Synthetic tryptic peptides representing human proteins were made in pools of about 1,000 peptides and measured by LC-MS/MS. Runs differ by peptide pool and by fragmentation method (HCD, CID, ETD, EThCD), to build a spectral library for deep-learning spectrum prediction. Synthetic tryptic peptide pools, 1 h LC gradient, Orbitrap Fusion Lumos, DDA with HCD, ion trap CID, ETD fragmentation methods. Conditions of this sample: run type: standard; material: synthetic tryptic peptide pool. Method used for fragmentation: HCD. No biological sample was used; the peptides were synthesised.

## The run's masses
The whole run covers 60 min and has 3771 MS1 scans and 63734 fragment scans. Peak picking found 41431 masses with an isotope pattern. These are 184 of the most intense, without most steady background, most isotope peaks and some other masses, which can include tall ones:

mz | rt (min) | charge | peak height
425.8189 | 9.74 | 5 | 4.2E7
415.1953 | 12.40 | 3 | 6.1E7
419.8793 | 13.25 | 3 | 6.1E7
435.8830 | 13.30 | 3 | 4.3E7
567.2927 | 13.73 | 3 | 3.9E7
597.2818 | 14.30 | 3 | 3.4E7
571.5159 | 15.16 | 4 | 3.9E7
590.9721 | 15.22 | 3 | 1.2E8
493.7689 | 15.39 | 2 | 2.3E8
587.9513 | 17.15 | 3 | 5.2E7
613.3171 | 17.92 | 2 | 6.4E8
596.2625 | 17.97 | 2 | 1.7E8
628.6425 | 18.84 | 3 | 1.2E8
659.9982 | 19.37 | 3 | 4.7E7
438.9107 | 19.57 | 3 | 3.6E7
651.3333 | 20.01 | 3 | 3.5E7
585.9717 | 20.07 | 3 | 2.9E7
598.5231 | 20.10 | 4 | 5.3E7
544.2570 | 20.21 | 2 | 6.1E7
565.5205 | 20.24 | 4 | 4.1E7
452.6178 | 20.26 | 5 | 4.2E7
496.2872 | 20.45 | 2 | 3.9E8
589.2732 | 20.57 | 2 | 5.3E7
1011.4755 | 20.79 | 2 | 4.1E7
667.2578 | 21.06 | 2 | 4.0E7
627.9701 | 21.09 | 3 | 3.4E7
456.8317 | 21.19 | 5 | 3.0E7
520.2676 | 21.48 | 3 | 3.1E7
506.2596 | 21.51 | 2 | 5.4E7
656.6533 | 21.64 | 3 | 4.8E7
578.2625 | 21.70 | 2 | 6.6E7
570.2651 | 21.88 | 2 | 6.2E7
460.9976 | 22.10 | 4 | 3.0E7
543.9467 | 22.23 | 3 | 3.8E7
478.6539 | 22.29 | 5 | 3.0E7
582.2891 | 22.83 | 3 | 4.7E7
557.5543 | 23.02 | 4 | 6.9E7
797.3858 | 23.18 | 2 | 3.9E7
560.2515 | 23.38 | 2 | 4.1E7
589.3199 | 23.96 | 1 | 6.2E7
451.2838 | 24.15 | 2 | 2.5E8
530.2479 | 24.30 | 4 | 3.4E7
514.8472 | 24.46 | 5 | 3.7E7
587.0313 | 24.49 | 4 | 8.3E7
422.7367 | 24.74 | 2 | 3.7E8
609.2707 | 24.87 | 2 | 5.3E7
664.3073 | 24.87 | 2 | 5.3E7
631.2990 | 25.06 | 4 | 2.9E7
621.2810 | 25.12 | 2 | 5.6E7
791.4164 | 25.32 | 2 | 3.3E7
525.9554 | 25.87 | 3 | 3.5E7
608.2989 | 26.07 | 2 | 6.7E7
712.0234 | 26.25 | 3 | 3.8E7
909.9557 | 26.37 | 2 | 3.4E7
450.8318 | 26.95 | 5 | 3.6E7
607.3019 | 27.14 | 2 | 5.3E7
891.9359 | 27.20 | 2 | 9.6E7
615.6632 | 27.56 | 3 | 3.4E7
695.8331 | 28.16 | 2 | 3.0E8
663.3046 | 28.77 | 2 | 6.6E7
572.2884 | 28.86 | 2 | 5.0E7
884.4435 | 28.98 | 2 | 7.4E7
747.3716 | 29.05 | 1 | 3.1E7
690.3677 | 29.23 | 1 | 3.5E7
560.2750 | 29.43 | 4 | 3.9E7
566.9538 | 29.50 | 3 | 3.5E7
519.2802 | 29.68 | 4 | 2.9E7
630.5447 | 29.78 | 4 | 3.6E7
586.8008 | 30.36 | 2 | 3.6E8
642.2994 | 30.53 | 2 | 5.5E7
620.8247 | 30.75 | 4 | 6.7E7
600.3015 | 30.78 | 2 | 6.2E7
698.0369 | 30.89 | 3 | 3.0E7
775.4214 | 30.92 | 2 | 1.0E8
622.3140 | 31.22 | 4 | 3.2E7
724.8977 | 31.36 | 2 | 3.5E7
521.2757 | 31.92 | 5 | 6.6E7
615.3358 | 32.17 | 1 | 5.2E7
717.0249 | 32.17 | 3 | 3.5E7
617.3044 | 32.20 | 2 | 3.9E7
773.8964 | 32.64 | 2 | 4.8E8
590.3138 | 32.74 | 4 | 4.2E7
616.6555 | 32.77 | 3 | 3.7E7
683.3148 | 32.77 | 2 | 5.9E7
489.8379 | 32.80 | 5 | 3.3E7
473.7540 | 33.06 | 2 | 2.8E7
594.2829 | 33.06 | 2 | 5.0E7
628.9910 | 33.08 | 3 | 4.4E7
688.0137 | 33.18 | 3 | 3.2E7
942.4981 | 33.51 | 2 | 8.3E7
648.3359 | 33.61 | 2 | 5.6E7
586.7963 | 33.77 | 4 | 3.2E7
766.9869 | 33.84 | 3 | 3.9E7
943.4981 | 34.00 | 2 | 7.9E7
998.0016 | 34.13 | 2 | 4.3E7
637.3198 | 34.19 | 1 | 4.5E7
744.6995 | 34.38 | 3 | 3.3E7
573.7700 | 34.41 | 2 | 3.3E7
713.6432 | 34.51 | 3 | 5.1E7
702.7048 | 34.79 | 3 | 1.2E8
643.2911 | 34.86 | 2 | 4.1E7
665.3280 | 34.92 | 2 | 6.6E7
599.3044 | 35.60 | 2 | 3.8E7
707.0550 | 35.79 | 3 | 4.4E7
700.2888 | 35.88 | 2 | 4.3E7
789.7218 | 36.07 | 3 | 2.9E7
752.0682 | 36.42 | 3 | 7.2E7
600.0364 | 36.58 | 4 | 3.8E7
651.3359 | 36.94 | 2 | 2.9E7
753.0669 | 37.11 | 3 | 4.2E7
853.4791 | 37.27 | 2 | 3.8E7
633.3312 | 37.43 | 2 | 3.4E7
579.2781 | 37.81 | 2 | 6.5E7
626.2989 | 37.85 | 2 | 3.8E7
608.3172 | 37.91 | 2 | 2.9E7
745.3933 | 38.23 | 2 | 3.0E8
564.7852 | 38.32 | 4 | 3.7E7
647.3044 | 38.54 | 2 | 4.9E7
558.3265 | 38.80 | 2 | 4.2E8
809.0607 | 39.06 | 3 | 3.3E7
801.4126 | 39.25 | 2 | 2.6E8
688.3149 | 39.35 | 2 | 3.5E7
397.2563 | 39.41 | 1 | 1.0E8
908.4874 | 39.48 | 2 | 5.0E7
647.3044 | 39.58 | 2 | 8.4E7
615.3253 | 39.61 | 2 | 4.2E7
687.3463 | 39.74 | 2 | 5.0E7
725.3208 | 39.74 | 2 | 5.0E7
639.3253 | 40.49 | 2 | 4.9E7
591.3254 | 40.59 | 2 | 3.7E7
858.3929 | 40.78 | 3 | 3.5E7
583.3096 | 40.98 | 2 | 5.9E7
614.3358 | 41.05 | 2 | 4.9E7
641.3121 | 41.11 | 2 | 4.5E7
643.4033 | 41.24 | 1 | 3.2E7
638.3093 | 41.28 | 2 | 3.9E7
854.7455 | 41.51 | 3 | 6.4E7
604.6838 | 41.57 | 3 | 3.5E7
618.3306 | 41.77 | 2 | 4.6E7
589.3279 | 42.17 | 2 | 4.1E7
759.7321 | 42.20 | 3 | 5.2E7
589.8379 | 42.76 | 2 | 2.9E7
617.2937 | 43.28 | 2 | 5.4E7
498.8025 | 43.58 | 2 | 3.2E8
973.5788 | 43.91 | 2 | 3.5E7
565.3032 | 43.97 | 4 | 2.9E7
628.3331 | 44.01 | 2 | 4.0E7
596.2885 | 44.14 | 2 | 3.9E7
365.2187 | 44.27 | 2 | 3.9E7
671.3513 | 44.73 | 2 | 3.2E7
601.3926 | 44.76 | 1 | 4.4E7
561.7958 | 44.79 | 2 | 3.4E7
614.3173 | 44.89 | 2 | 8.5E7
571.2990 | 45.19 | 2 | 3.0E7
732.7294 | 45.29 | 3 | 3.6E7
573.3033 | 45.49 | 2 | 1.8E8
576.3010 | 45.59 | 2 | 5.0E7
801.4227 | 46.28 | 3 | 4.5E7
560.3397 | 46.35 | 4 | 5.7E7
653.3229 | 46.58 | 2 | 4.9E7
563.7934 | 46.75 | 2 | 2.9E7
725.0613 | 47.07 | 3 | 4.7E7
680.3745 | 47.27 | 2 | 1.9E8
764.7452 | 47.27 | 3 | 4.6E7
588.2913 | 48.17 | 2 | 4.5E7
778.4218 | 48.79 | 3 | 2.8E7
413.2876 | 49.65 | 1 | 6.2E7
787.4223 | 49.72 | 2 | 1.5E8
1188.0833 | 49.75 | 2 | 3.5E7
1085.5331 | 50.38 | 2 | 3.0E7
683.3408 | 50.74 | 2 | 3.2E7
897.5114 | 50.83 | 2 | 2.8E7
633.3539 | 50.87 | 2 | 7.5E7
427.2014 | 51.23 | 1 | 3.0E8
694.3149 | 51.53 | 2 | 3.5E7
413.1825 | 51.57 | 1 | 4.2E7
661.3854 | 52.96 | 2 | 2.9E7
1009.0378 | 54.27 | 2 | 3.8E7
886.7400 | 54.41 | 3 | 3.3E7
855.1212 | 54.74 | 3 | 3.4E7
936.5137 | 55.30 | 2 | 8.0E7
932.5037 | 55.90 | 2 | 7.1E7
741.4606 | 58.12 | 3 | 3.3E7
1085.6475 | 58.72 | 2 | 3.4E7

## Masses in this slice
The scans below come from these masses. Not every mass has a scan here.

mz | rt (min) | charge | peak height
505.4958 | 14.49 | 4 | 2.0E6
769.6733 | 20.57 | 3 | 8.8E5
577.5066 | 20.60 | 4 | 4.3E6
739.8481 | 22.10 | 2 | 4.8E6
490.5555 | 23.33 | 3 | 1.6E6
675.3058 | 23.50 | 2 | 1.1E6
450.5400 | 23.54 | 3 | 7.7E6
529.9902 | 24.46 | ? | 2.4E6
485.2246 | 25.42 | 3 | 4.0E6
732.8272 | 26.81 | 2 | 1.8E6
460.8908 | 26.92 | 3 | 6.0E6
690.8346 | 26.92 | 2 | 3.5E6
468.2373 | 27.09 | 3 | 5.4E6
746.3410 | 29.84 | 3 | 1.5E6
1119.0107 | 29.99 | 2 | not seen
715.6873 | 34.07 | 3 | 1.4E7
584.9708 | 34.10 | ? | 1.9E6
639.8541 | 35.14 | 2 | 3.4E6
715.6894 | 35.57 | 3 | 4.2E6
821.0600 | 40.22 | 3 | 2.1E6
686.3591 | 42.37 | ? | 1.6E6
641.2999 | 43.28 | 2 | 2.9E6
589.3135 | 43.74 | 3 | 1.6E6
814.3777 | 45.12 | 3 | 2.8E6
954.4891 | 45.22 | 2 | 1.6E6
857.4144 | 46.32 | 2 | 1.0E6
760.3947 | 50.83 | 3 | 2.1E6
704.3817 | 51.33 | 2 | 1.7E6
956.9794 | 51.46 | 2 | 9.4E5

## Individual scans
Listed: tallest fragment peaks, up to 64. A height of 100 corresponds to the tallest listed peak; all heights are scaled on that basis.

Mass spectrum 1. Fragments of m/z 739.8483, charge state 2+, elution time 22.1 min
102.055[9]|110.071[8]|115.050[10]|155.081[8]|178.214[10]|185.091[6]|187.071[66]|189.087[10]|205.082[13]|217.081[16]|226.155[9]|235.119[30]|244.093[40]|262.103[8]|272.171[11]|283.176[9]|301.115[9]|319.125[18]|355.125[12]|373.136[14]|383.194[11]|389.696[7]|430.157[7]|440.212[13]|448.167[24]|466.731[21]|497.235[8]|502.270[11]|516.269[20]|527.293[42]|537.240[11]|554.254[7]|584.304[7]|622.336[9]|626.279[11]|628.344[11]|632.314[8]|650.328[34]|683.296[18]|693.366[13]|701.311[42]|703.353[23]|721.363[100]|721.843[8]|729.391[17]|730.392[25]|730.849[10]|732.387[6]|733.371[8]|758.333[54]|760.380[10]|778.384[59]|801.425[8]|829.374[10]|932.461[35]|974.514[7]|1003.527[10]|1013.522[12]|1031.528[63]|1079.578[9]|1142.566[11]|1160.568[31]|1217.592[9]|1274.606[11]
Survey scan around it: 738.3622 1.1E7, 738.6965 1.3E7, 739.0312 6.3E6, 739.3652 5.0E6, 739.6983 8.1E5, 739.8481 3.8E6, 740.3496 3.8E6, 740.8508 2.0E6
Call: HPSSQLAGPGVEGGEG [very strong]
Labelled peaks: 721.363 -> b7; 187.071 -> y2-H2O; 1031.528 -> b11; 778.384 -> b8; 758.333 -> y9; 701.311 -> y8; 244.093 -> y3-H2O; 932.461 -> b10; 650.328 -> b6; 1160.568 -> b12; 235.119 -> b2; 448.167 -> y5; 703.353 -> b7-H2O; 466.731 -> b10++; 516.269 -> b11++; 683.296 -> y8-H2O; 319.125 -> y4; 373.136 -> int. EGGE; 205.082 -> y2; 440.212 -> int. PGVEG; 693.366 -> a7; 1013.522 -> b11-H2O; 383.194 -> int. PGVE; 537.240 -> b5; 1274.606 -> b14; 1142.566 -> b12-H2O; 760.380 -> b8-H2O; 1003.527 -> a11; 730.849 -> precursor-H2O++; 115.050 -> int. GG; 829.374 -> y10; 102.055 -> E immonium; 622.336 -> a6; 1217.592 -> b13; 301.115 -> y4-H2O; 155.081 -> int. GP; 262.103 -> y3; 110.071 -> H immonium; 497.235 -> int. PGVEGG; 632.314 -> b6-H2O; 584.304 -> int. PSSQLA; 430.157 -> y5-H2O; 389.696 -> b8++; 185.091 -> int. PS

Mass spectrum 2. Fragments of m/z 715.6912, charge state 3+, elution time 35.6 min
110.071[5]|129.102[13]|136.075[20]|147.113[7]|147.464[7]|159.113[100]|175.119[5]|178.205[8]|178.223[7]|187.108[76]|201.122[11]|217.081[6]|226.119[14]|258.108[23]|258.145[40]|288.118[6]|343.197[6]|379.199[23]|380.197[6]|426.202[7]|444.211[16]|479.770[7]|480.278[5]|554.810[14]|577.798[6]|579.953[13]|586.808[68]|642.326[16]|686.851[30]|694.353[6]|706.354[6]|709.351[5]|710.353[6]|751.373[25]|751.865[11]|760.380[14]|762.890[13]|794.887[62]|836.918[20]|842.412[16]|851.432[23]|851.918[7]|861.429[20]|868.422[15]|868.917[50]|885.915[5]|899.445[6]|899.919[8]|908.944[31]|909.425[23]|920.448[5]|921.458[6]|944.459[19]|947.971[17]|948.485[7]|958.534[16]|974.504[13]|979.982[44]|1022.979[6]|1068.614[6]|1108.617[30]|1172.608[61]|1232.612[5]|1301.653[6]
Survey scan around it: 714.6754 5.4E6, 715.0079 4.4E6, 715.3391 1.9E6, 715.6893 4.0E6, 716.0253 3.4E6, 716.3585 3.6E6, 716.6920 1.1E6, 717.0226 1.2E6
Call: VSAADLSEAEPTLTHM[Oxidation]SITR [very strong]
Labelled peaks: 159.113 -> a2; 187.108 -> b2; 586.808 -> y10++; 794.887 -> y14++; 1172.608 -> y10; 979.982 -> y18++; 258.145 -> b3; 908.944 -> y16++; 686.851 -> y12++; 1108.617 -> y10-CH4SO; 751.373 -> y13++; 851.432 -> y15++; 258.108 -> int. AAD; 861.429 -> y7; 944.459 -> y17++; 947.971 -> y18-CH4SO++; 842.412 -> y15-H2O++; 444.211 -> b5; 642.326 -> y11-H2O++; 554.810 -> y10-CH4SO++; 760.380 -> y6; 762.890 -> y14-CH4SO++; 974.504 -> y8; 201.122 -> int. LS; 751.865 -> y13++ 13C; 948.485 -> y18-CH4SO++ 13C; 426.202 -> b5-H2O; 217.081 -> int. SE; 1301.653 -> y11; 577.798 -> y10-H2O++; 288.118 -> int. SEA; 694.353 -> precursor-CH4SO+++; 175.119 -> y1; 110.071 -> H immonium

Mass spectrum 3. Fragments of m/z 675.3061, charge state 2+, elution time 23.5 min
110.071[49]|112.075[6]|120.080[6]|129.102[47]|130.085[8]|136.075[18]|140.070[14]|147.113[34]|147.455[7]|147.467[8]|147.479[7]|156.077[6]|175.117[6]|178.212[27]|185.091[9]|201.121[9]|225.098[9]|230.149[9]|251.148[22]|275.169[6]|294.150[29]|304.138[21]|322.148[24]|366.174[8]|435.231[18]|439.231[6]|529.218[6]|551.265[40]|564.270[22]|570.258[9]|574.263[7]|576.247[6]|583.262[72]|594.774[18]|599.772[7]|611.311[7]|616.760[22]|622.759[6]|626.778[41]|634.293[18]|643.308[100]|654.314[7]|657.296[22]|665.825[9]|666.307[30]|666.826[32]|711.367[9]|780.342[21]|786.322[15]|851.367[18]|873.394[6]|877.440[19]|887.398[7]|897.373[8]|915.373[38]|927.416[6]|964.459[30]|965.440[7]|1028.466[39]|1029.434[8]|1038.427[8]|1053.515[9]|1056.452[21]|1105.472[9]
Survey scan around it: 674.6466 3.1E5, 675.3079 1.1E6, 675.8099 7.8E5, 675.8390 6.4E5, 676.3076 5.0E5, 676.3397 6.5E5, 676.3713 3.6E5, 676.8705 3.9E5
Call: PSHLESEFEM[Oxidation]K [very strong]
Labelled peaks: 643.308 -> precursor-CH4SO++; 583.262 -> y9++; 110.071 -> H immonium; 129.102 -> y1-H2O; 626.778 -> y10++; 551.265 -> y9-CH4SO++; 1028.466 -> y8; 915.373 -> y7; 147.113 -> y1; 666.307 -> precursor-H2O++; 964.459 -> y8-CH4SO; 294.150 -> y2; 322.148 -> b3; 564.270 -> b5; 251.148 -> int. HL; 1056.452 -> b9; 304.138 -> b3-H2O; 780.342 -> b7; 594.774 -> y10-CH4SO++; 851.367 -> y7-CH4SO; 435.231 -> b4; 786.322 -> y6; 230.149 -> y2-CH4SO; 185.091 -> b2; 225.098 -> int. SH; 570.258 -> y4; 1038.427 -> b9-H2O; 130.085 -> y1-NH3; 897.373 -> y7-H2O; 574.263 -> y9-H2O++; 927.416 -> b8; 120.080 -> F immonium

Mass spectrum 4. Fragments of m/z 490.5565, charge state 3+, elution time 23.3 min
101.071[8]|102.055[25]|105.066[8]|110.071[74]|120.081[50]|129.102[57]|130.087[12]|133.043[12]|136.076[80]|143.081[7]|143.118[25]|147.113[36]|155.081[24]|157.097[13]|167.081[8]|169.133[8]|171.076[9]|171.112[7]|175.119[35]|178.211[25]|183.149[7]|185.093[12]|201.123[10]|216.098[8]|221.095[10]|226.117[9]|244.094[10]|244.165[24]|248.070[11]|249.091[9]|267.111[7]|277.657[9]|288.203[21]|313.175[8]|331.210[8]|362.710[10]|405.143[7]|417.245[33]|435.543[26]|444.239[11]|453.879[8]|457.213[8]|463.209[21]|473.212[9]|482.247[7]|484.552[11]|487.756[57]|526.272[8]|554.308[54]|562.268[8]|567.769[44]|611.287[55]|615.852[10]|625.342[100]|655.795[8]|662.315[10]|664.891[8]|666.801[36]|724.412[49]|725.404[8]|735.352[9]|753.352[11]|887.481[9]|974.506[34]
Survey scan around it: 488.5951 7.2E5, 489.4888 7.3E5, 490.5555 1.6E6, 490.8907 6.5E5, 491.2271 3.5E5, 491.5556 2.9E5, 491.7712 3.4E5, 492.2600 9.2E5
Call: M[Oxidation]TSC[Carbamidomethyl]SYVAHERL [very strong]
Labelled peaks: 625.342 -> y5; 136.076 -> Y immonium; 110.071 -> H immonium; 487.756 -> y8++; 611.287 -> y10++; 554.308 -> y4; 724.412 -> y6; 567.769 -> y9++; 974.506 -> y8; 417.245 -> y3; 102.055 -> E immonium; 143.118 -> int. VA-CO; 288.203 -> y2; 185.093 -> b2-CH4SO; 133.043 -> C(cam) immonium; 248.070 -> int. SC[Carbamidomethyl]; 444.239 -> y7++; 484.552 -> precursor-H2O+++; 221.095 -> a2; 362.710 -> y6++; 277.657 -> y4++; 249.091 -> b2; 887.481 -> y7; 725.404 -> y6 13C; 313.175 -> y5++; 171.112 -> int. VA; 267.111 -> int. HE

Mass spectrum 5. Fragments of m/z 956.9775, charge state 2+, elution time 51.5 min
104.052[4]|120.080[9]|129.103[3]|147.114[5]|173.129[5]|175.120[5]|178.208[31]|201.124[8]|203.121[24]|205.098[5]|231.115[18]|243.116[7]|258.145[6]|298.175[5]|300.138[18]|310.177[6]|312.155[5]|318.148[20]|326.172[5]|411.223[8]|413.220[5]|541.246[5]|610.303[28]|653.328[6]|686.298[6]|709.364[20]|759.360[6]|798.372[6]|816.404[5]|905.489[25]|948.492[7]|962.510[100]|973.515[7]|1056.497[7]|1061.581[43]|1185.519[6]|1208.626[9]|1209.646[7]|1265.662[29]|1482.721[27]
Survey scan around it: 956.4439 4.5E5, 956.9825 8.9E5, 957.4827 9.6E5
Call: MVSLGC[Carbamidomethyl]GFVGPVVGGWYK [very strong]
Labelled peaks: 962.510 -> y9; 1061.581 -> y10; 1265.662 -> y12; 610.303 -> y5; 1482.721 -> y14; 905.489 -> y8; 203.121 -> a2; 709.364 -> y6; 318.148 -> b3; 231.115 -> b2; 300.138 -> b3-H2O; 120.080 -> F immonium; 1208.626 -> y11; 201.124 -> int. SL; 1209.646 -> y11 13C; 310.177 -> y2; 258.145 -> int. SLG; 205.098 -> int. GF; 147.114 -> y1; 173.129 -> int. SL-CO; 413.220 -> b4-H2O; 104.052 -> M immonium; 129.103 -> y1-H2O

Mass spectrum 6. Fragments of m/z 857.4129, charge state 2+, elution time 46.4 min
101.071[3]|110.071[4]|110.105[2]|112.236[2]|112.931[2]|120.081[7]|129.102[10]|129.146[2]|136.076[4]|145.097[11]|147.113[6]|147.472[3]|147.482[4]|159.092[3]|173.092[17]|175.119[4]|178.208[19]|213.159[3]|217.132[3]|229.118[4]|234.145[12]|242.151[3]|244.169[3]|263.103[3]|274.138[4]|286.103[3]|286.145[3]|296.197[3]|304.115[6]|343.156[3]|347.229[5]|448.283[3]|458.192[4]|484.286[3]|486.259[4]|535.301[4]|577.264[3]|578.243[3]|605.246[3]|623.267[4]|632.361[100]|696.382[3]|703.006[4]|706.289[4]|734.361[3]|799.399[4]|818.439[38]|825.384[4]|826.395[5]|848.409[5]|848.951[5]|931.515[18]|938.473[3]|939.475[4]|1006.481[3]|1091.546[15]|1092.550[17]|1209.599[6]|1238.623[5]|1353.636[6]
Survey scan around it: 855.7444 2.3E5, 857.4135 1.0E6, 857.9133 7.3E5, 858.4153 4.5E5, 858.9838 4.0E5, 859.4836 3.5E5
Call: TATSDFC[Carbamidomethyl]LWPSTLSK [very strong]
Labelled peaks: 632.361 -> y6; 818.439 -> y7; 931.515 -> y8; 1092.550 -> y9 13C; 173.092 -> b2; 1091.546 -> y9; 234.145 -> y2; 145.097 -> a2; 129.102 -> y1-H2O; 120.081 -> F immonium; 147.113 -> y1; 304.115 -> int. TSD; 1353.636 -> y11; 848.409 -> precursor-H2O++; 347.229 -> y3; 1238.623 -> y10; 623.267 -> b6; 486.259 -> int. PSTLS; 458.192 -> b5-H2O; 274.138 -> b3; 286.103 -> int. TSD-H2O; 159.092 -> W immonium; 343.156 -> b4-H2O; 286.145 -> int. PST; 263.103 -> int. DF

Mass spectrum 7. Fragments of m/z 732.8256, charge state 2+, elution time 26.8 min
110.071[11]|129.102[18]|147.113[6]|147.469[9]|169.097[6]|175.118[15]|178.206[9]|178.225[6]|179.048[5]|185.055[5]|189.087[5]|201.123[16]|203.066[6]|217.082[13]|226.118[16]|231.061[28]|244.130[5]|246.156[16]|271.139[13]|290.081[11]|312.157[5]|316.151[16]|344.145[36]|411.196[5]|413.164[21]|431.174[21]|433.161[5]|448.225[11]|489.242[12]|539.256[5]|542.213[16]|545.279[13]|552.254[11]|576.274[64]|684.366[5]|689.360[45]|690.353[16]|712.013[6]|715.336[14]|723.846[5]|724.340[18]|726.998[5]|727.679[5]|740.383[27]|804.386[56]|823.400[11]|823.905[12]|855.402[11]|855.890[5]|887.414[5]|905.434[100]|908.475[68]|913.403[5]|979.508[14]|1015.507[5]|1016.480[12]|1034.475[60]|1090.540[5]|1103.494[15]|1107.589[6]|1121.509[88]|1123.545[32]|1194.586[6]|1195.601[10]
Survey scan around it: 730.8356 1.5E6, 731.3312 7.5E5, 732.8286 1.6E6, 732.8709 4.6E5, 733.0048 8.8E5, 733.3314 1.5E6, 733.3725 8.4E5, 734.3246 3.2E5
Call: DDLSETDISNEAR [very strong]
Labelled peaks: 905.434 -> y8; 1121.509 -> y10; 576.274 -> y5; 1034.475 -> y9; 804.386 -> y7; 689.360 -> y6; 344.145 -> b3; 231.061 -> b2; 413.164 -> b4-H2O; 431.174 -> b4; 690.353 -> y6 13C; 316.151 -> a3; 542.213 -> b5-H2O; 246.156 -> y2; 201.123 -> int. LS; 175.118 -> y1; 1103.494 -> y10-H2O; 217.082 -> int. SE; 489.242 -> y4; 552.254 -> y10-H2O++; 203.066 -> a2; 433.161 -> int. SETD; 887.414 -> y8-H2O; 189.087 -> int. SE-CO

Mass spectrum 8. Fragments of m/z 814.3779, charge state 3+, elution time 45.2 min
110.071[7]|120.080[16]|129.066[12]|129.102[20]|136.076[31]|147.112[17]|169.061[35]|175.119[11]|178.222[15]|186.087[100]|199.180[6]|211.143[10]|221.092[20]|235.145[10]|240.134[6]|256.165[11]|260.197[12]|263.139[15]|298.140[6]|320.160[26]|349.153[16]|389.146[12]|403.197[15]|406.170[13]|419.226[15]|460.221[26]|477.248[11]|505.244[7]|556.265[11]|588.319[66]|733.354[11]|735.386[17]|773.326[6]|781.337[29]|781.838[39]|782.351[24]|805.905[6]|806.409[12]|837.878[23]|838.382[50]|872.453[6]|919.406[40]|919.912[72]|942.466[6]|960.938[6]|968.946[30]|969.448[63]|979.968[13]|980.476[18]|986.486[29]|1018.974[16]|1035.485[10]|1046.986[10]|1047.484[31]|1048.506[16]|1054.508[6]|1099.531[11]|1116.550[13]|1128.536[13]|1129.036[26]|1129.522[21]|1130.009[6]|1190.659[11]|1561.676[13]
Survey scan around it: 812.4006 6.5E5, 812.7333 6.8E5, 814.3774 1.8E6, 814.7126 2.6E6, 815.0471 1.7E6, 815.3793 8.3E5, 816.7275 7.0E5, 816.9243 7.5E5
Call: GQYGVVYLC[Carbamidomethyl]DNWGGHFPC[Carbamidomethyl]ALK [very strong]
Labelled peaks: 186.087 -> b2; 919.912 -> y15++ 13C; 588.319 -> y5; 969.448 -> y9-NH3; 919.406 -> y15++; 781.838 -> y13++ 13C; 169.061 -> b2-NH3; 136.076 -> Y immonium; 968.946 -> y16++; 986.486 -> y9; 781.337 -> y13++; 1129.036 -> y19++ 13C; 320.160 -> int. YGV; 782.351 -> y13++ 13C2; 837.878 -> y14++; 1129.522 -> y19++ 13C2; 129.102 -> y1-H2O; 221.092 -> int. YG; 147.112 -> y1; 735.386 -> y6; 120.080 -> F immonium; 349.153 -> b3; 263.139 -> int. VY; 419.226 -> int. YGVV; 1128.536 -> y19++; 406.170 -> b4; 1561.676 -> y13; 389.146 -> b4-NH3; 260.197 -> y2; 477.248 -> a5; 256.165 -> int. GVV; 1046.986 -> y18++; 235.145 -> int. VY-CO; 110.071 -> H immonium; 505.244 -> b5; 1130.009 -> y19++ 13C3; 872.453 -> y7

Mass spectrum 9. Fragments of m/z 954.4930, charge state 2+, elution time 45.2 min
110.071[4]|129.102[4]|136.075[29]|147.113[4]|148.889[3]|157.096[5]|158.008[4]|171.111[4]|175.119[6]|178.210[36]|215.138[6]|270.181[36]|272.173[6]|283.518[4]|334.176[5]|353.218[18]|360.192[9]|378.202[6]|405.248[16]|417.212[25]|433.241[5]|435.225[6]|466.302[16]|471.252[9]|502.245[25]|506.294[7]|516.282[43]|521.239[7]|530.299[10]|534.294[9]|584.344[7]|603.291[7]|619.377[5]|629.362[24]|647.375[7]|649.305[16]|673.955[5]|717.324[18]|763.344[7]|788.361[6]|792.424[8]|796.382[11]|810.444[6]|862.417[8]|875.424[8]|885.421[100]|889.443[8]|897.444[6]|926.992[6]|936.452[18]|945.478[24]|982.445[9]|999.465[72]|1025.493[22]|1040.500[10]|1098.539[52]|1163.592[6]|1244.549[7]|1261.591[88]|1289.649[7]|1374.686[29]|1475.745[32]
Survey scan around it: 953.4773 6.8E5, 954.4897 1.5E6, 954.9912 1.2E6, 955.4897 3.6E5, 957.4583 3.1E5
Call: VGLYTIYVNPANTHQFA [strong]
Labelled peaks: 885.421 -> y8; 1261.591 -> y11; 999.465 -> y9; 1098.539 -> y10; 516.282 -> b5-H2O; 270.181 -> b3; 1475.745 -> y13; 1374.686 -> y12; 136.075 -> Y immonium; 502.245 -> y4; 629.362 -> b6-H2O; 945.478 -> precursor-H2O++; 717.324 -> y6; 405.248 -> a4; 649.305 -> int. PANTHQ; 360.192 -> int. LYT-H2O; 534.294 -> b5; 982.445 -> y9-NH3; 792.424 -> b7-H2O; 1244.549 -> y11-NH3; 506.294 -> a5; 647.375 -> b6; 603.291 -> y5; 215.138 -> int. TI; 378.202 -> int. LYT; 810.444 -> b7; 435.225 -> int. GLYT; 788.361 -> y7; 433.241 -> b4; 619.377 -> a6; 334.176 -> int. GLY; 157.096 -> b2; 129.102 -> a2; 110.071 -> H immonium; 171.111 -> int. GL

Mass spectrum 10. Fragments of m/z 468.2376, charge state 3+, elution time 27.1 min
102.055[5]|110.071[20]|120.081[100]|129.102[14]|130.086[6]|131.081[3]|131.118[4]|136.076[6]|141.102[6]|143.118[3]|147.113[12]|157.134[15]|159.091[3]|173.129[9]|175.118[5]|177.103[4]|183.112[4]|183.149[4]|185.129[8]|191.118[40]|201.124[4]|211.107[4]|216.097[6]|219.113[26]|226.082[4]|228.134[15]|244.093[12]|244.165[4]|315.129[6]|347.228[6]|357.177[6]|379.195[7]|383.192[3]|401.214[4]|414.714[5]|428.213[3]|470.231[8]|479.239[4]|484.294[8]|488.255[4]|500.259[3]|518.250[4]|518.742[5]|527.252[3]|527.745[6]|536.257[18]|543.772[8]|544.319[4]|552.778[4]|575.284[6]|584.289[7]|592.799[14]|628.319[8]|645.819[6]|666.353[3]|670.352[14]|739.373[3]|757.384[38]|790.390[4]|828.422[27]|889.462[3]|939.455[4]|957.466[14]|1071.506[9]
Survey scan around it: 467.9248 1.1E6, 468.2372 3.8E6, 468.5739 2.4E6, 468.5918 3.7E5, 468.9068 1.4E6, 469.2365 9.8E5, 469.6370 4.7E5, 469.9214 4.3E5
Call: FALNEASGEHSLK [very strong]
Labelled peaks: 120.081 -> F immonium; 191.118 -> a2; 757.384 -> y7; 828.422 -> y8; 219.113 -> b2; 110.071 -> H immonium; 536.257 -> y10++; 157.134 -> int. AL-CO; 228.134 -> int. LN; 129.102 -> y1-H2O; 592.799 -> y11++; 957.466 -> y9; 670.352 -> y6; 244.093 -> int. NE; 147.113 -> y1; 1071.506 -> y10; 173.129 -> int. SL-CO; 470.231 -> y9-H2O++; 628.319 -> y12++; 185.129 -> int. AL; 379.195 -> y7++; 584.289 -> y11-NH3++; 130.086 -> y1-NH3; 357.177 -> int. LNE; 315.129 -> int. NEA; 216.097 -> int. ASG; 347.228 -> y3; 527.745 -> y10-NH3++; 575.284 -> b5; 102.055 -> E immonium; 414.714 -> y8++; 183.112 -> int. SL-H2O; 939.455 -> y9-H2O; 479.239 -> y9++; 226.082 -> int. NE-H2O; 201.124 -> int. SL; 527.252 -> y10-H2O++; 428.213 -> int. ALNE; 739.373 -> y7-H2O

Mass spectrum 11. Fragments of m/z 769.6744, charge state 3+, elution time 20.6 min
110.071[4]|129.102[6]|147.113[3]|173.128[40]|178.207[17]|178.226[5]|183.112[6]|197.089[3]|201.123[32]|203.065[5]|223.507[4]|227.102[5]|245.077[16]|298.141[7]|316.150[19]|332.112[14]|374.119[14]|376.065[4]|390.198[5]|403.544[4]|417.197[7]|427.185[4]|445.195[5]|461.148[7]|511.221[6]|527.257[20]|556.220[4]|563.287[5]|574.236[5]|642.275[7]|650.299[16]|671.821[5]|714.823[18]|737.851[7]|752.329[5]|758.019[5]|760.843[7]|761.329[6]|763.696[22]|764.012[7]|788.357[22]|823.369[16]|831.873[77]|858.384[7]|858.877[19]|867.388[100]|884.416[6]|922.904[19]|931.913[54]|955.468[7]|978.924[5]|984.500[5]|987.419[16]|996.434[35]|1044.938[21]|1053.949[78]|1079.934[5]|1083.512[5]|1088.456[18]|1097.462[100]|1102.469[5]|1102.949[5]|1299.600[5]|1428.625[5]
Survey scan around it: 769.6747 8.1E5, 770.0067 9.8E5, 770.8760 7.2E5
Call: LSDEEASFESEQANKDHNEK [very strong]
Labelled peaks: 867.388 -> y15++; 1097.462 -> y19++; 1053.949 -> y18++; 831.873 -> y14++; 931.913 -> y16++; 173.128 -> a2; 996.434 -> y17++; 201.123 -> b2; 788.357 -> y13++; 1044.938 -> y18-H2O++; 527.257 -> y4; 316.150 -> b3; 858.877 -> y15-NH3++; 922.904 -> y16-H2O++; 1088.456 -> y19-H2O++; 714.823 -> y12++; 245.077 -> int. DE; 823.369 -> y14-NH3++; 650.299 -> y11++; 987.419 -> y17-H2O++; 374.119 -> int. DEE; 332.112 -> int. SDE; 298.141 -> b3-H2O; 955.468 -> y8; 858.384 -> y15-H2O++; 417.197 -> a4; 461.148 -> int. SDEE; 183.112 -> b2-H2O; 129.102 -> y1-H2O; 884.416 -> y7; 1428.625 -> y12; 445.195 -> b4; 390.198 -> y3; 1299.600 -> y11; 1083.512 -> y9; 203.065 -> int. SD; 574.236 -> b5; 556.220 -> b5-H2O; 427.185 -> b4-H2O; 110.071 -> H immonium; 147.113 -> y1

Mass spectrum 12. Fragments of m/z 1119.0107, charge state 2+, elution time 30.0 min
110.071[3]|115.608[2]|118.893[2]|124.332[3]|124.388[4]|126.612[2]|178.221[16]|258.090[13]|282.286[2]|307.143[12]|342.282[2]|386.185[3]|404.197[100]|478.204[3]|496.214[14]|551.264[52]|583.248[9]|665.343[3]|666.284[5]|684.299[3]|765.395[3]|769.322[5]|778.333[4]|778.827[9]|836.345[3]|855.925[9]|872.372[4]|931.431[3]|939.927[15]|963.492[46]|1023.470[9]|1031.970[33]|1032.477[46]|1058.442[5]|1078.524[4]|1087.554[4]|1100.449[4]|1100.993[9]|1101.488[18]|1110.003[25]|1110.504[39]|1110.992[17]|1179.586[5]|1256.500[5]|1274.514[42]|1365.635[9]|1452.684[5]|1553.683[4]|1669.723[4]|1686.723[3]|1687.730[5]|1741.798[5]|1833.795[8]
Call: SSPSHSTTSGETDPTTIFPC[Carbamidomethyl]K [very strong]
Labelled peaks: 404.197 -> y3; 551.264 -> y4; 963.492 -> y8; 1032.477 -> y19++ 13C; 1274.514 -> b13; 1110.504 -> precursor-NH3++; 1031.970 -> y19++; 1110.003 -> precursor-H2O++; 1110.992 -> precursor-NH3++ 13C; 939.927 -> y17++; 496.214 -> b5; 258.090 -> int. PC[Carbamidomethyl]; 307.143 -> y2; 583.248 -> b6; 1023.470 -> y19-NH3++; 1365.635 -> y12; 1833.795 -> b18; 666.284 -> b7-H2O; 1179.586 -> y10; 1058.442 -> b11; 1256.500 -> b13-H2O; 1452.684 -> y13; 1741.798 -> y16; 1687.730 -> b17 13C; 778.333 -> b16-H2O++; 1078.524 -> y9; 872.372 -> b9; 478.204 -> b5-H2O; 931.431 -> y17-NH3++; 684.299 -> b7; 386.185 -> y3-H2O; 1686.723 -> b17; 765.395 -> y6; 110.071 -> H immonium

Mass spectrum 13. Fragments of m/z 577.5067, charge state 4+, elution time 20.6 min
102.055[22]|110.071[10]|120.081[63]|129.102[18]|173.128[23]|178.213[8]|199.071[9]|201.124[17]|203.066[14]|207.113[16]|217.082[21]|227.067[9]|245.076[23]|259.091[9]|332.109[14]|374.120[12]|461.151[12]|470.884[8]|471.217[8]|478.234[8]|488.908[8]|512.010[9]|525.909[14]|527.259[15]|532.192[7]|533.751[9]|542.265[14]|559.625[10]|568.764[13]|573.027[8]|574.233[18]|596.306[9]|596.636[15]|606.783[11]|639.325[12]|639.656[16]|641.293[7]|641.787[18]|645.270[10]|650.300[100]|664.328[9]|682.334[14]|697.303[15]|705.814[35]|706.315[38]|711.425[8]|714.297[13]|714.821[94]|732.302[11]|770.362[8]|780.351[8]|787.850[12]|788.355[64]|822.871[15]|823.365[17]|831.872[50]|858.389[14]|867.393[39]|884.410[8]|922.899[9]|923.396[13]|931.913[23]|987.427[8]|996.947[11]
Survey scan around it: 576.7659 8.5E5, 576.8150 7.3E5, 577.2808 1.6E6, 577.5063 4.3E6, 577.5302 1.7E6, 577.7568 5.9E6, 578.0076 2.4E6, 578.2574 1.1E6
The same neutral mass as scan 11, at another charge and at about the same time. Shared peaks include that scan's y4, y7, y11++, y12++, y13++, y14++, y15++ and y16++.
Call: LSDEEASFESEQANKDHNEK [very strong]
Labelled peaks: 650.300 -> y11++; 714.821 -> y12++; 788.355 -> y13++; 120.081 -> F immonium; 831.872 -> y14++; 867.393 -> y15++; 706.315 -> y12-NH3++; 705.814 -> y12-H2O++; 245.076 -> int. DE; 173.128 -> a2; 931.913 -> y16++; 102.055 -> E immonium; 217.082 -> int. ES; 574.233 -> b5; 129.102 -> y1-H2O; 641.787 -> y11-NH3++; 201.124 -> b2; 823.365 -> y14-NH3++; 527.259 -> y4; 822.871 -> y14-H2O++; 525.909 -> y13+++; 858.389 -> y15-H2O++; 203.066 -> int. SD; 542.265 -> y9++; 332.109 -> int. SDE; 714.297 -> b7-H2O; 923.396 -> y16-NH3++; 461.151 -> int. SDEE; 374.120 -> int. DEE; 732.302 -> b7; 606.783 -> y10++; 645.270 -> b6; 110.071 -> H immonium; 533.751 -> y9-NH3++; 922.899 -> y16-H2O++; 227.067 -> int. DE-H2O; 199.071 -> int. ES-H2O; 259.091 -> int. EE; 987.427 -> y17-H2O++; 478.234 -> y8++; 884.410 -> y7; 641.293 -> y11-H2O++

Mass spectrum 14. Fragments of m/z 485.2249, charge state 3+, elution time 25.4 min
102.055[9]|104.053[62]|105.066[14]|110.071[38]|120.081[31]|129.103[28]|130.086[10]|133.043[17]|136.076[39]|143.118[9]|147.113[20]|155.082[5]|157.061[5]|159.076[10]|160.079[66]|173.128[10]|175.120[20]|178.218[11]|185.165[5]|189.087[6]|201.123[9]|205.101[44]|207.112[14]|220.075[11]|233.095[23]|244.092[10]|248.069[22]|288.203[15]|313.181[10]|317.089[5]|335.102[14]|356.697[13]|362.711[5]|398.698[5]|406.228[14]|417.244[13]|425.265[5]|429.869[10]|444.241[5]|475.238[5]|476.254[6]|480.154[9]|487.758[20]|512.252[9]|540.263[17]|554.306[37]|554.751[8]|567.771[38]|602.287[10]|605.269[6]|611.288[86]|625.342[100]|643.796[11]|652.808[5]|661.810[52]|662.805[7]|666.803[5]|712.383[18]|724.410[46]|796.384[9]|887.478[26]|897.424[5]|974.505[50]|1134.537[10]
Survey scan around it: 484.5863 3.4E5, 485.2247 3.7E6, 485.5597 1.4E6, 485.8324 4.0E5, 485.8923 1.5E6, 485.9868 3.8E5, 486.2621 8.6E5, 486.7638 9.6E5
Relative to scan 4, the neutral mass is about 15.99 Da lighter. Recurring here: scan 4's y6, y6++, y7, y7++, y8, y8++, y9++ and y10++. Shifted by that mass: that scan's b2 to 233.095.
Call: MTSC[Carbamidomethyl]SYVAHERL [very strong]
Labelled peaks: 625.342 -> y5; 611.288 -> y10++; 104.053 -> M immonium; 974.505 -> y8; 724.410 -> y6; 205.101 -> a2; 136.076 -> Y immonium; 567.771 -> y9++; 110.071 -> H immonium; 554.306 -> y4; 887.478 -> y7; 233.095 -> b2; 248.069 -> int. SC[Carbamidomethyl]; 487.758 -> y8++; 133.043 -> C(cam) immonium; 288.203 -> y2; 335.102 -> int. SC[Carbamidomethyl]S; 417.244 -> y3; 220.075 -> int. SC[Carbamidomethyl]-CO; 1134.537 -> y9; 602.287 -> y10-H2O++; 102.055 -> E immonium; 480.154 -> b4; 189.087 -> int. TS; 317.089 -> int. SC[Carbamidomethyl]S-H2O; 652.808 -> y11-H2O++; 444.241 -> y7++; 362.711 -> y6++

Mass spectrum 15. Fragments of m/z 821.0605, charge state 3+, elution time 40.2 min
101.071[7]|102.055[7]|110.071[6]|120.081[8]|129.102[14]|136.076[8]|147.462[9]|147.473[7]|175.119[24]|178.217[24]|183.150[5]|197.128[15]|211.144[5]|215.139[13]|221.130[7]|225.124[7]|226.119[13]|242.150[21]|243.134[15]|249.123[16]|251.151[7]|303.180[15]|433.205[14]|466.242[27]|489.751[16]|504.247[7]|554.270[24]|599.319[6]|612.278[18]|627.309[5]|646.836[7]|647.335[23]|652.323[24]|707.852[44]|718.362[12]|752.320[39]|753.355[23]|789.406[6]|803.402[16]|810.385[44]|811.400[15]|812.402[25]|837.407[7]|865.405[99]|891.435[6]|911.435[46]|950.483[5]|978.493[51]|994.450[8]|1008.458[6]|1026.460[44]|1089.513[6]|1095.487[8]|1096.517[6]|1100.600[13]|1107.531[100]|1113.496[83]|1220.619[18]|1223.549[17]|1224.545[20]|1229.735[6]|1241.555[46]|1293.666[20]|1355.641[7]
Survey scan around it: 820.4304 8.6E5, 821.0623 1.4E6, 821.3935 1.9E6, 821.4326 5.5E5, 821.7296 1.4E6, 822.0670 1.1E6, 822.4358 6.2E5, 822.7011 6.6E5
Call: IHQEDELIEIQSDTGTWYQR [very strong]
Labelled peaks: 1107.531 -> b9; 865.405 -> b7; 1113.496 -> y9; 978.493 -> b8; 911.435 -> y7; 1241.555 -> y10; 810.385 -> y6; 1026.460 -> y8; 752.320 -> b6; 466.242 -> y3; 554.270 -> b9++; 652.323 -> y4; 175.119 -> y1; 753.355 -> y5; 242.150 -> int. IQ; 1224.545 -> y10-NH3; 1220.619 -> b10; 612.278 -> y10-H2O++; 1223.549 -> y10-H2O; 489.751 -> b8++; 811.400 -> y6 13C; 303.180 -> y2; 243.134 -> int. EL; 433.205 -> b7++; 215.139 -> int. EL-CO; 718.362 -> b12++; 136.076 -> Y immonium; 1095.487 -> y9-H2O; 251.151 -> b2; 102.055 -> E immonium; 225.124 -> int. EL-H2O; 837.407 -> a7; 101.071 -> Q immonium; 110.071 -> H immonium; 1089.513 -> b9-H2O; 1008.458 -> y8-H2O; 950.483 -> a8

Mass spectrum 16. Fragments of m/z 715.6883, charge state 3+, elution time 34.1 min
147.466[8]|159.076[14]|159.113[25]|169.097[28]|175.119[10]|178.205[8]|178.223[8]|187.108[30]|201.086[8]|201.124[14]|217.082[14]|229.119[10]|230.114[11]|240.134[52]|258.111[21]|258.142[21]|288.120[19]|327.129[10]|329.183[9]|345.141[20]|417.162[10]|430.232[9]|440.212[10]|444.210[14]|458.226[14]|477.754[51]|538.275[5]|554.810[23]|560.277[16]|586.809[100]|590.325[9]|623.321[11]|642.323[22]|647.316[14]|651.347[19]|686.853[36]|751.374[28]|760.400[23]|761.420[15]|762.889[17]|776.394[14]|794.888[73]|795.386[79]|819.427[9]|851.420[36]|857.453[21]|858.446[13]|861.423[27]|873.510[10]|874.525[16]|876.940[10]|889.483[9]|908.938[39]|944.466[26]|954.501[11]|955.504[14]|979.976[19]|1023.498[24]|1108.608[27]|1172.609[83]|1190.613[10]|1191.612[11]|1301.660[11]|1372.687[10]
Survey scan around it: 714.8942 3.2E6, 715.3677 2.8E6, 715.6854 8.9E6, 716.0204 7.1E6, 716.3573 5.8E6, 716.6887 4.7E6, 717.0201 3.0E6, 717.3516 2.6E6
Same precursor as scan 2. Recurring here: that scan's y11, y12++, y13++, y14++, y15++, y16++, y17++ and y18++.
Call: VSAADLSEAEPTLTHM[Oxidation]SITR [very strong]
Labelled peaks: 586.809 -> y10++; 1172.609 -> y10; 795.386 -> y14++ 13C; 794.888 -> y14++; 240.134 -> b3-H2O; 908.938 -> y16++; 686.853 -> y12++; 851.420 -> y15++; 187.108 -> b2; 169.097 -> b2-H2O; 751.374 -> y13++; 861.423 -> y7; 1108.608 -> y10-CH4SO; 944.466 -> y17++; 159.113 -> a2; 1023.498 -> y19++; 554.810 -> y10-CH4SO++; 642.323 -> y11-H2O++; 258.111 -> int. AAD; 258.142 -> b3; 345.141 -> int. SAAD; 979.976 -> y18++; 288.120 -> int. SEA; 762.889 -> y14-CH4SO++; 444.210 -> b5; 201.124 -> int. LS; 217.082 -> int. SE; 159.076 -> int. SA; 230.114 -> int. SAA; 1301.660 -> y11; 623.321 -> y5; 876.940 -> y16-CH4SO++; 175.119 -> y1; 229.119 -> int. DL; 417.162 -> int. SEAE; 1372.687 -> y12; 819.427 -> y15-CH4SO++; 329.183 -> b4; 201.086 -> int. EA; 538.275 -> y9++

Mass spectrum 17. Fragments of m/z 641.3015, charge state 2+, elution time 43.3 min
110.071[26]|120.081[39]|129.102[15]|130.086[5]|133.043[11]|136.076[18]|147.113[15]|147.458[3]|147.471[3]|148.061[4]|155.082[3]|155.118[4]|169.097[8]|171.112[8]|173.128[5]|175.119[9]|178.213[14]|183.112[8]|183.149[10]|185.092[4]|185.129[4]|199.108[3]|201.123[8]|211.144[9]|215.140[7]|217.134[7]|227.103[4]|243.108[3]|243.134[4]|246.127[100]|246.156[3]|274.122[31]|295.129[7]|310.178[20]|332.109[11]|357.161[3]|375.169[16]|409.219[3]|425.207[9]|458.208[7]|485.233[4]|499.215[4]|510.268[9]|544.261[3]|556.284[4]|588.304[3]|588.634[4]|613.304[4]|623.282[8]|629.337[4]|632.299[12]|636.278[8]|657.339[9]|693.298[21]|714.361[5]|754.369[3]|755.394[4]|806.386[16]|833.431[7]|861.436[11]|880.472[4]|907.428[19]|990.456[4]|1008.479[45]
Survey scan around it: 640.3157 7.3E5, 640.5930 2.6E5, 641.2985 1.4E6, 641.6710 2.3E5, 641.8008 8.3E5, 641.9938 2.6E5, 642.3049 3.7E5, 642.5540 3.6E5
Call: C[Carbamidomethyl]LTTIGHFGFE [very strong]
Labelled peaks: 246.127 -> a2; 1008.479 -> y9; 120.081 -> F immonium; 274.122 -> b2; 110.071 -> H immonium; 693.298 -> y6; 907.428 -> y8; 806.386 -> y7; 375.169 -> b3; 632.299 -> precursor-H2O++; 133.043 -> a1; 171.112 -> int. IG; 636.278 -> y5; 295.129 -> y2; 458.208 -> b4-H2O; 215.140 -> int. LT; 485.233 -> b9-H2O++; 499.215 -> y4; 148.061 -> y1; 409.219 -> int. TIGH; 357.161 -> b3-H2O

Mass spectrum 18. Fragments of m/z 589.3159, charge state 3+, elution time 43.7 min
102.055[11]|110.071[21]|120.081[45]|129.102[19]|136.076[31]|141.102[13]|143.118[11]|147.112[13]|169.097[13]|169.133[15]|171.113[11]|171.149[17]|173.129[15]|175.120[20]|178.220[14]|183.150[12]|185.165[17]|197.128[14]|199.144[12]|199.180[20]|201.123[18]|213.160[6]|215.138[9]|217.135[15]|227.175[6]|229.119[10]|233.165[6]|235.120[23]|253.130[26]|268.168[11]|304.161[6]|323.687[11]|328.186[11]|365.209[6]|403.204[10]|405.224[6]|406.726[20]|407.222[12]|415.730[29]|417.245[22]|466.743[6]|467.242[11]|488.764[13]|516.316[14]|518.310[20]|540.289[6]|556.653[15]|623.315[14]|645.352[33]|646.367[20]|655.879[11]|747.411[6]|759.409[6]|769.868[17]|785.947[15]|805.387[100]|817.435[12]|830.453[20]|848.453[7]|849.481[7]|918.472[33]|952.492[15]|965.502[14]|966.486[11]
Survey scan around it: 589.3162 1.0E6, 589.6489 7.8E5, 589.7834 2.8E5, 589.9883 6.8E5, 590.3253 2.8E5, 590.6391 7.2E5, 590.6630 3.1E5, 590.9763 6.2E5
Call: PHVALQTTIC[Carbamidomethyl]EVLER [very strong]
Labelled peaks: 805.387 -> y6; 645.352 -> y5; 918.472 -> y7; 415.730 -> b8-H2O++; 235.120 -> b2; 417.245 -> y3; 110.071 -> H immonium; 518.310 -> b5; 175.120 -> y1; 830.453 -> b8-H2O; 646.367 -> b6; 516.316 -> y4; 323.687 -> b6++; 102.055 -> E immonium; 403.204 -> y6++; 848.453 -> b8; 365.209 -> b7-H2O++; 304.161 -> y2; 405.224 -> b4; 747.411 -> b7

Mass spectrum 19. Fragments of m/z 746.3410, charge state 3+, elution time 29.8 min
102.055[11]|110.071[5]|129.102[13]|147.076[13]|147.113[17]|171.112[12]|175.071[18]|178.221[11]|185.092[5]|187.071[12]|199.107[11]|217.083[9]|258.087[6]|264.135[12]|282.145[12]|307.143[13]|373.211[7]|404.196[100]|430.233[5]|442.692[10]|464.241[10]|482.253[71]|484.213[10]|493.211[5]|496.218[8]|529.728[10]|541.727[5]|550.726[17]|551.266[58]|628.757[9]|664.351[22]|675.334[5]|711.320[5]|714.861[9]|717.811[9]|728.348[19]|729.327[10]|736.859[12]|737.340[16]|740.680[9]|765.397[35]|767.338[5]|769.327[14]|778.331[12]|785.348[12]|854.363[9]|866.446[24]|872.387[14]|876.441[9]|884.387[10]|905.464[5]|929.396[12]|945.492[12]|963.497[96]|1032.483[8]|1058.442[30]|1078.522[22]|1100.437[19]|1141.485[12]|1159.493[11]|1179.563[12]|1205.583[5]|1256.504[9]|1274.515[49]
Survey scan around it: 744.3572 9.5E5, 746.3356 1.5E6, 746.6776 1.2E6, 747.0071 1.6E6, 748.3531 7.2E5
The same neutral mass as scan 12, at another charge and at about the same time. Shared peaks include scan 12's b13, y2, y3, y4, y6, y8, y9 and y10.
Call: SSPSHSTTSGETDPTTIFPC[Carbamidomethyl]K [very strong]
Labelled peaks: 404.196 -> y3; 963.497 -> y8; 482.253 -> y8++; 551.266 -> y4; 1274.515 -> b13; 765.397 -> y6; 1058.442 -> b11; 866.446 -> y7; 664.351 -> y5; 1078.522 -> y9; 175.071 -> b2; 147.113 -> y1; 872.387 -> b9; 129.102 -> y1-H2O; 147.076 -> a2; 307.143 -> y2; 1179.563 -> y10; 187.071 -> int. GE; 1141.485 -> b12-H2O; 785.348 -> b8; 171.112 -> int. PT-CO; 929.396 -> b10; 945.492 -> y8-H2O; 778.331 -> b16-H2O++; 199.107 -> int. PT; 1159.493 -> b12; 102.055 -> E immonium; 529.728 -> b11++; 628.757 -> b13-H2O++; 854.363 -> b9-H2O; 217.083 -> int. TD; 1256.504 -> b13-H2O; 496.218 -> b5; 258.087 -> int. PC[Carbamidomethyl]; 110.071 -> H immonium; 767.338 -> b8-H2O; 185.092 -> int. SP

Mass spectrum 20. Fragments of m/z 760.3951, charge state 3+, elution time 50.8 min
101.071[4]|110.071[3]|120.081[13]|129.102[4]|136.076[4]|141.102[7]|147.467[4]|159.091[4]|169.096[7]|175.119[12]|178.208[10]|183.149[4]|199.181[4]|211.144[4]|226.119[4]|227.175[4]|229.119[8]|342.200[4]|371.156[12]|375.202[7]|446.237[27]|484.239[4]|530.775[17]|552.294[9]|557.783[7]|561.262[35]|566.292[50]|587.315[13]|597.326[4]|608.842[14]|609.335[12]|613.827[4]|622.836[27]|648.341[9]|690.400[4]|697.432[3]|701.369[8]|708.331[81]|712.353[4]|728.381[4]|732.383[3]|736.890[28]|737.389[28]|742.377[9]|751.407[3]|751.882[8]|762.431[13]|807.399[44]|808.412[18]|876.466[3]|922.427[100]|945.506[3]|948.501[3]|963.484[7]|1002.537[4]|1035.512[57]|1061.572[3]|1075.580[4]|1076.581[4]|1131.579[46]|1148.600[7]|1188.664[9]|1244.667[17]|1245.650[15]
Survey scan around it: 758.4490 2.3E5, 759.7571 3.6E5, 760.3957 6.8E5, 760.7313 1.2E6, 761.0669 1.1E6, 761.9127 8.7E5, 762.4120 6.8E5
Call: APQTIHLPSGEILDVFDAAER [very strong]
Labelled peaks: 922.427 -> y8; 708.331 -> y6; 1035.512 -> y9; 566.292 -> b11++; 1131.579 -> b11; 807.399 -> y7; 561.262 -> y5; 737.389 -> b14++ 13C; 736.890 -> b14++; 446.237 -> y4; 622.836 -> b12++; 808.412 -> y7 13C; 1244.667 -> b12; 1245.650 -> b12 13C; 120.081 -> F immonium; 371.156 -> int. PSGE; 175.119 -> y1; 648.341 -> b6; 229.119 -> int. LD; 557.783 -> b11-NH3++; 141.102 -> a2; 169.096 -> b2; 1148.600 -> y10; 375.202 -> y3; 613.827 -> b12-H2O++; 226.119 -> int. PQ; 211.144 -> int. LP; 728.381 -> b14-NH3++; 342.200 -> int. ILD; 484.239 -> int. PSGEI; 101.071 -> Q immonium; 199.181 -> int. IL-CO; 227.175 -> int. IL; 690.400 -> int. PQTIHL; 183.149 -> int. LP-CO; 597.326 -> int. PSGEIL; 1002.537 -> b10; 110.071 -> H immonium; 945.506 -> b9

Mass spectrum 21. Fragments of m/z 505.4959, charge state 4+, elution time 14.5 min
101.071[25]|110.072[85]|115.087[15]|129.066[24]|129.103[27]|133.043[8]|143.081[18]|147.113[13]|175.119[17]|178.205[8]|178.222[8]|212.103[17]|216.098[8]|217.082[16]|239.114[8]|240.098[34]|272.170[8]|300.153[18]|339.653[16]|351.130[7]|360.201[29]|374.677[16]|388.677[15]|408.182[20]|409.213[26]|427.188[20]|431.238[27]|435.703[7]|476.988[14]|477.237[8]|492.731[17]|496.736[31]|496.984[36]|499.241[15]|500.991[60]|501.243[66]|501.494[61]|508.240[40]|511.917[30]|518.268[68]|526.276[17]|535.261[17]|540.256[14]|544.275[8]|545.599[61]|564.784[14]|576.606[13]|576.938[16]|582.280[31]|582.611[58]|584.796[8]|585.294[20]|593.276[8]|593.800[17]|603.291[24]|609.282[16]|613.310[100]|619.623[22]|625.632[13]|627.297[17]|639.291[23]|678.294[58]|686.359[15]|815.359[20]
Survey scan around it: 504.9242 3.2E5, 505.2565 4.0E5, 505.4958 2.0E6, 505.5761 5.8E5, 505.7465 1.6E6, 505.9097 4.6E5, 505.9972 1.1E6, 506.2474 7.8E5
Call: QQQTGNHPITVHC[Carbamidomethyl]SAGAGR [very strong]
Labelled peaks: 613.310 -> y12++; 110.072 -> H immonium; 518.268 -> y6; 501.243 -> b13+++; 545.599 -> y16+++; 500.991 -> precursor-H2O++++; 678.294 -> y7; 508.240 -> y10++; 240.098 -> b2-NH3; 511.917 -> y15+++; 360.201 -> y4; 431.238 -> y5; 409.213 -> y12+++; 101.071 -> a1; 129.066 -> int. AG; 639.291 -> b6-H2O; 815.359 -> y8; 408.182 -> y8++; 593.800 -> b11-H2O++; 175.119 -> y1; 339.653 -> y7++; 499.241 -> y10-H2O++; 388.677 -> b7-H2O++; 564.784 -> y11++; 133.043 -> C(cam) immonium; 216.098 -> int. SAG; 239.114 -> b2-H2O

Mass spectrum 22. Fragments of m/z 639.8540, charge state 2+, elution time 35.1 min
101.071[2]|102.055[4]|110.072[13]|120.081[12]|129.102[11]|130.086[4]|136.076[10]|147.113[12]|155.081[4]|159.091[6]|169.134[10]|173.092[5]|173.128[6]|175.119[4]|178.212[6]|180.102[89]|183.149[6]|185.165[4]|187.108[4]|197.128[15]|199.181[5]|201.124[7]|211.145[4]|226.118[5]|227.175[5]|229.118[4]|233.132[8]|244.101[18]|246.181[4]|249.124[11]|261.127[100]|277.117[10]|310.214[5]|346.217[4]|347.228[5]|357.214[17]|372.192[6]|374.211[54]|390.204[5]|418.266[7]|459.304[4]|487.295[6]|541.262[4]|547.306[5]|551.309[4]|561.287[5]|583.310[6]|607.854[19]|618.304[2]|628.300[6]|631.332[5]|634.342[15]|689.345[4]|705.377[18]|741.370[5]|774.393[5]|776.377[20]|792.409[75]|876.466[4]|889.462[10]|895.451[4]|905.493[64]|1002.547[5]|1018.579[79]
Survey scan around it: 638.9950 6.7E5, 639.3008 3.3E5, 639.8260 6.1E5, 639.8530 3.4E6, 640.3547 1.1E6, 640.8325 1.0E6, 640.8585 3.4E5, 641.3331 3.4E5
Call: LM[Oxidation]ILSASEATVK [very strong]
Labelled peaks: 261.127 -> b2; 1018.579 -> y10; 792.409 -> y8; 905.493 -> y9; 374.211 -> b3; 607.854 -> precursor-CH4SO++; 705.377 -> y7; 634.342 -> y6; 197.128 -> b2-CH4SO; 147.113 -> y1; 129.102 -> y1-H2O; 233.132 -> a2; 418.266 -> y4; 201.124 -> int. LS; 583.310 -> y11++; 173.128 -> int. LS-CO; 487.295 -> b4; 199.181 -> int. IL-CO; 173.092 -> int. AT; 347.228 -> y3; 227.175 -> int. IL; 774.393 -> y8-H2O; 547.306 -> y5; 310.214 -> b3-CH4SO; 459.304 -> a4; 155.081 -> int. AT-H2O; 551.309 -> y11-CH4SO++; 346.217 -> a3; 130.086 -> y1-NH3; 102.055 -> E immonium; 246.181 -> y2

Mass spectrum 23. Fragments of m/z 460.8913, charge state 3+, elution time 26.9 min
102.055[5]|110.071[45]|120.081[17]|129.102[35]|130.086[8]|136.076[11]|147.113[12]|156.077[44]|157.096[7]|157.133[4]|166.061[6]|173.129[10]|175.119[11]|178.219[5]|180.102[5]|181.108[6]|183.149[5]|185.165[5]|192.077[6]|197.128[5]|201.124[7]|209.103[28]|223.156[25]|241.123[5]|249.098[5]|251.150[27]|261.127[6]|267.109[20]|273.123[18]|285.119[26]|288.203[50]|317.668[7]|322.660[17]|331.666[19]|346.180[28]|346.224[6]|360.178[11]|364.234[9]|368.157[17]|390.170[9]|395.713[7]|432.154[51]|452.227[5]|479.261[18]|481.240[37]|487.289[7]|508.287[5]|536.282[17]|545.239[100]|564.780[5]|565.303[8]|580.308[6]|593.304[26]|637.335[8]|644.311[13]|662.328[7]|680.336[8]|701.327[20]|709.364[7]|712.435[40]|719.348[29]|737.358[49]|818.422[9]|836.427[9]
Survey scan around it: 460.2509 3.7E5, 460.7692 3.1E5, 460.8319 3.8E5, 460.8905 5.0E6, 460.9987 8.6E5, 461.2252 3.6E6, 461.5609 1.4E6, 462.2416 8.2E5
Call: HILDGGSGVIM[Oxidation]EH [very strong]
Labelled peaks: 545.239 -> y4; 432.154 -> y3; 737.358 -> b8; 110.071 -> H immonium; 156.077 -> y1; 481.240 -> y4-CH4SO; 129.102 -> int. GV-CO; 719.348 -> b8-H2O; 251.150 -> b2; 285.119 -> y2; 593.304 -> b6; 223.156 -> a2; 267.109 -> y2-H2O; 701.327 -> y6; 331.666 -> b7-H2O++; 273.123 -> y4++; 479.261 -> b4; 536.282 -> b5; 322.660 -> y5++; 368.157 -> y3-CH4SO; 644.311 -> y5; 360.178 -> b8-H2O++; 364.234 -> b3; 836.427 -> b9; 390.170 -> int. IM[Oxidation]E; 818.422 -> b9-H2O; 637.335 -> y6-CH4SO; 565.303 -> a6; 680.336 -> b7; 662.328 -> b7-H2O; 709.364 -> a8; 157.096 -> int. GV; 346.224 -> b3-H2O; 580.308 -> y5-CH4SO; 261.127 -> int. IM[Oxidation]; 241.123 -> y4-CH4SO++; 102.055 -> E immonium; 508.287 -> a5

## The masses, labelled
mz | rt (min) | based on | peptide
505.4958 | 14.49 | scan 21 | QQQTGNHPITVHC[Carbamidomethyl]SAGAGR
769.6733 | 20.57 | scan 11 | LSDEEASFESEQANKDHNEK
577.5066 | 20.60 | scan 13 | LSDEEASFESEQANKDHNEK
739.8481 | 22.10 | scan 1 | HPSSQLAGPGVEGGEG
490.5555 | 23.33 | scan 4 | M[Oxidation]TSC[Carbamidomethyl]SYVAHERL
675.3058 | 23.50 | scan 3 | PSHLESEFEM[Oxidation]K
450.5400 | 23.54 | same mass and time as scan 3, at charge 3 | PSHLESEFEM[Oxidation]K
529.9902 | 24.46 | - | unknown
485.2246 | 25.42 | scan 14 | MTSC[Carbamidomethyl]SYVAHERL
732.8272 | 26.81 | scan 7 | DDLSETDISNEAR
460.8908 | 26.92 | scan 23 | HILDGGSGVIM[Oxidation]EH
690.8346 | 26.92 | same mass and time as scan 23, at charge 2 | HILDGGSGVIM[Oxidation]EH
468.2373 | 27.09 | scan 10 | FALNEASGEHSLK
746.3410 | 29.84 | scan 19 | SSPSHSTTSGETDPTTIFPC[Carbamidomethyl]K
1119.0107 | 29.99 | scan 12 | SSPSHSTTSGETDPTTIFPC[Carbamidomethyl]K
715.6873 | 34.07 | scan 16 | VSAADLSEAEPTLTHM[Oxidation]SITR
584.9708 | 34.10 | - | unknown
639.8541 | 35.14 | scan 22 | LM[Oxidation]ILSASEATVK
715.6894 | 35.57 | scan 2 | VSAADLSEAEPTLTHM[Oxidation]SITR
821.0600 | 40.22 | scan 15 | IHQEDELIEIQSDTGTWYQR
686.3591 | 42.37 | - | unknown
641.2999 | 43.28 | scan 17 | C[Carbamidomethyl]LTTIGHFGFE
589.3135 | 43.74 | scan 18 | PHVALQTTIC[Carbamidomethyl]EVLER
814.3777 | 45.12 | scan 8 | GQYGVVYLC[Carbamidomethyl]DNWGGHFPC[Carbamidomethyl]ALK
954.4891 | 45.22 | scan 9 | VGLYTIYVNPANTHQFA
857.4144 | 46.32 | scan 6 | TATSDFC[Carbamidomethyl]LWPSTLSK
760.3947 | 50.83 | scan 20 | APQTIHLPSGEILDVFDAAER
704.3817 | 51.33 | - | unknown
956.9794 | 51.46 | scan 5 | MVSLGC[Carbamidomethyl]GFVGPVVGGWYK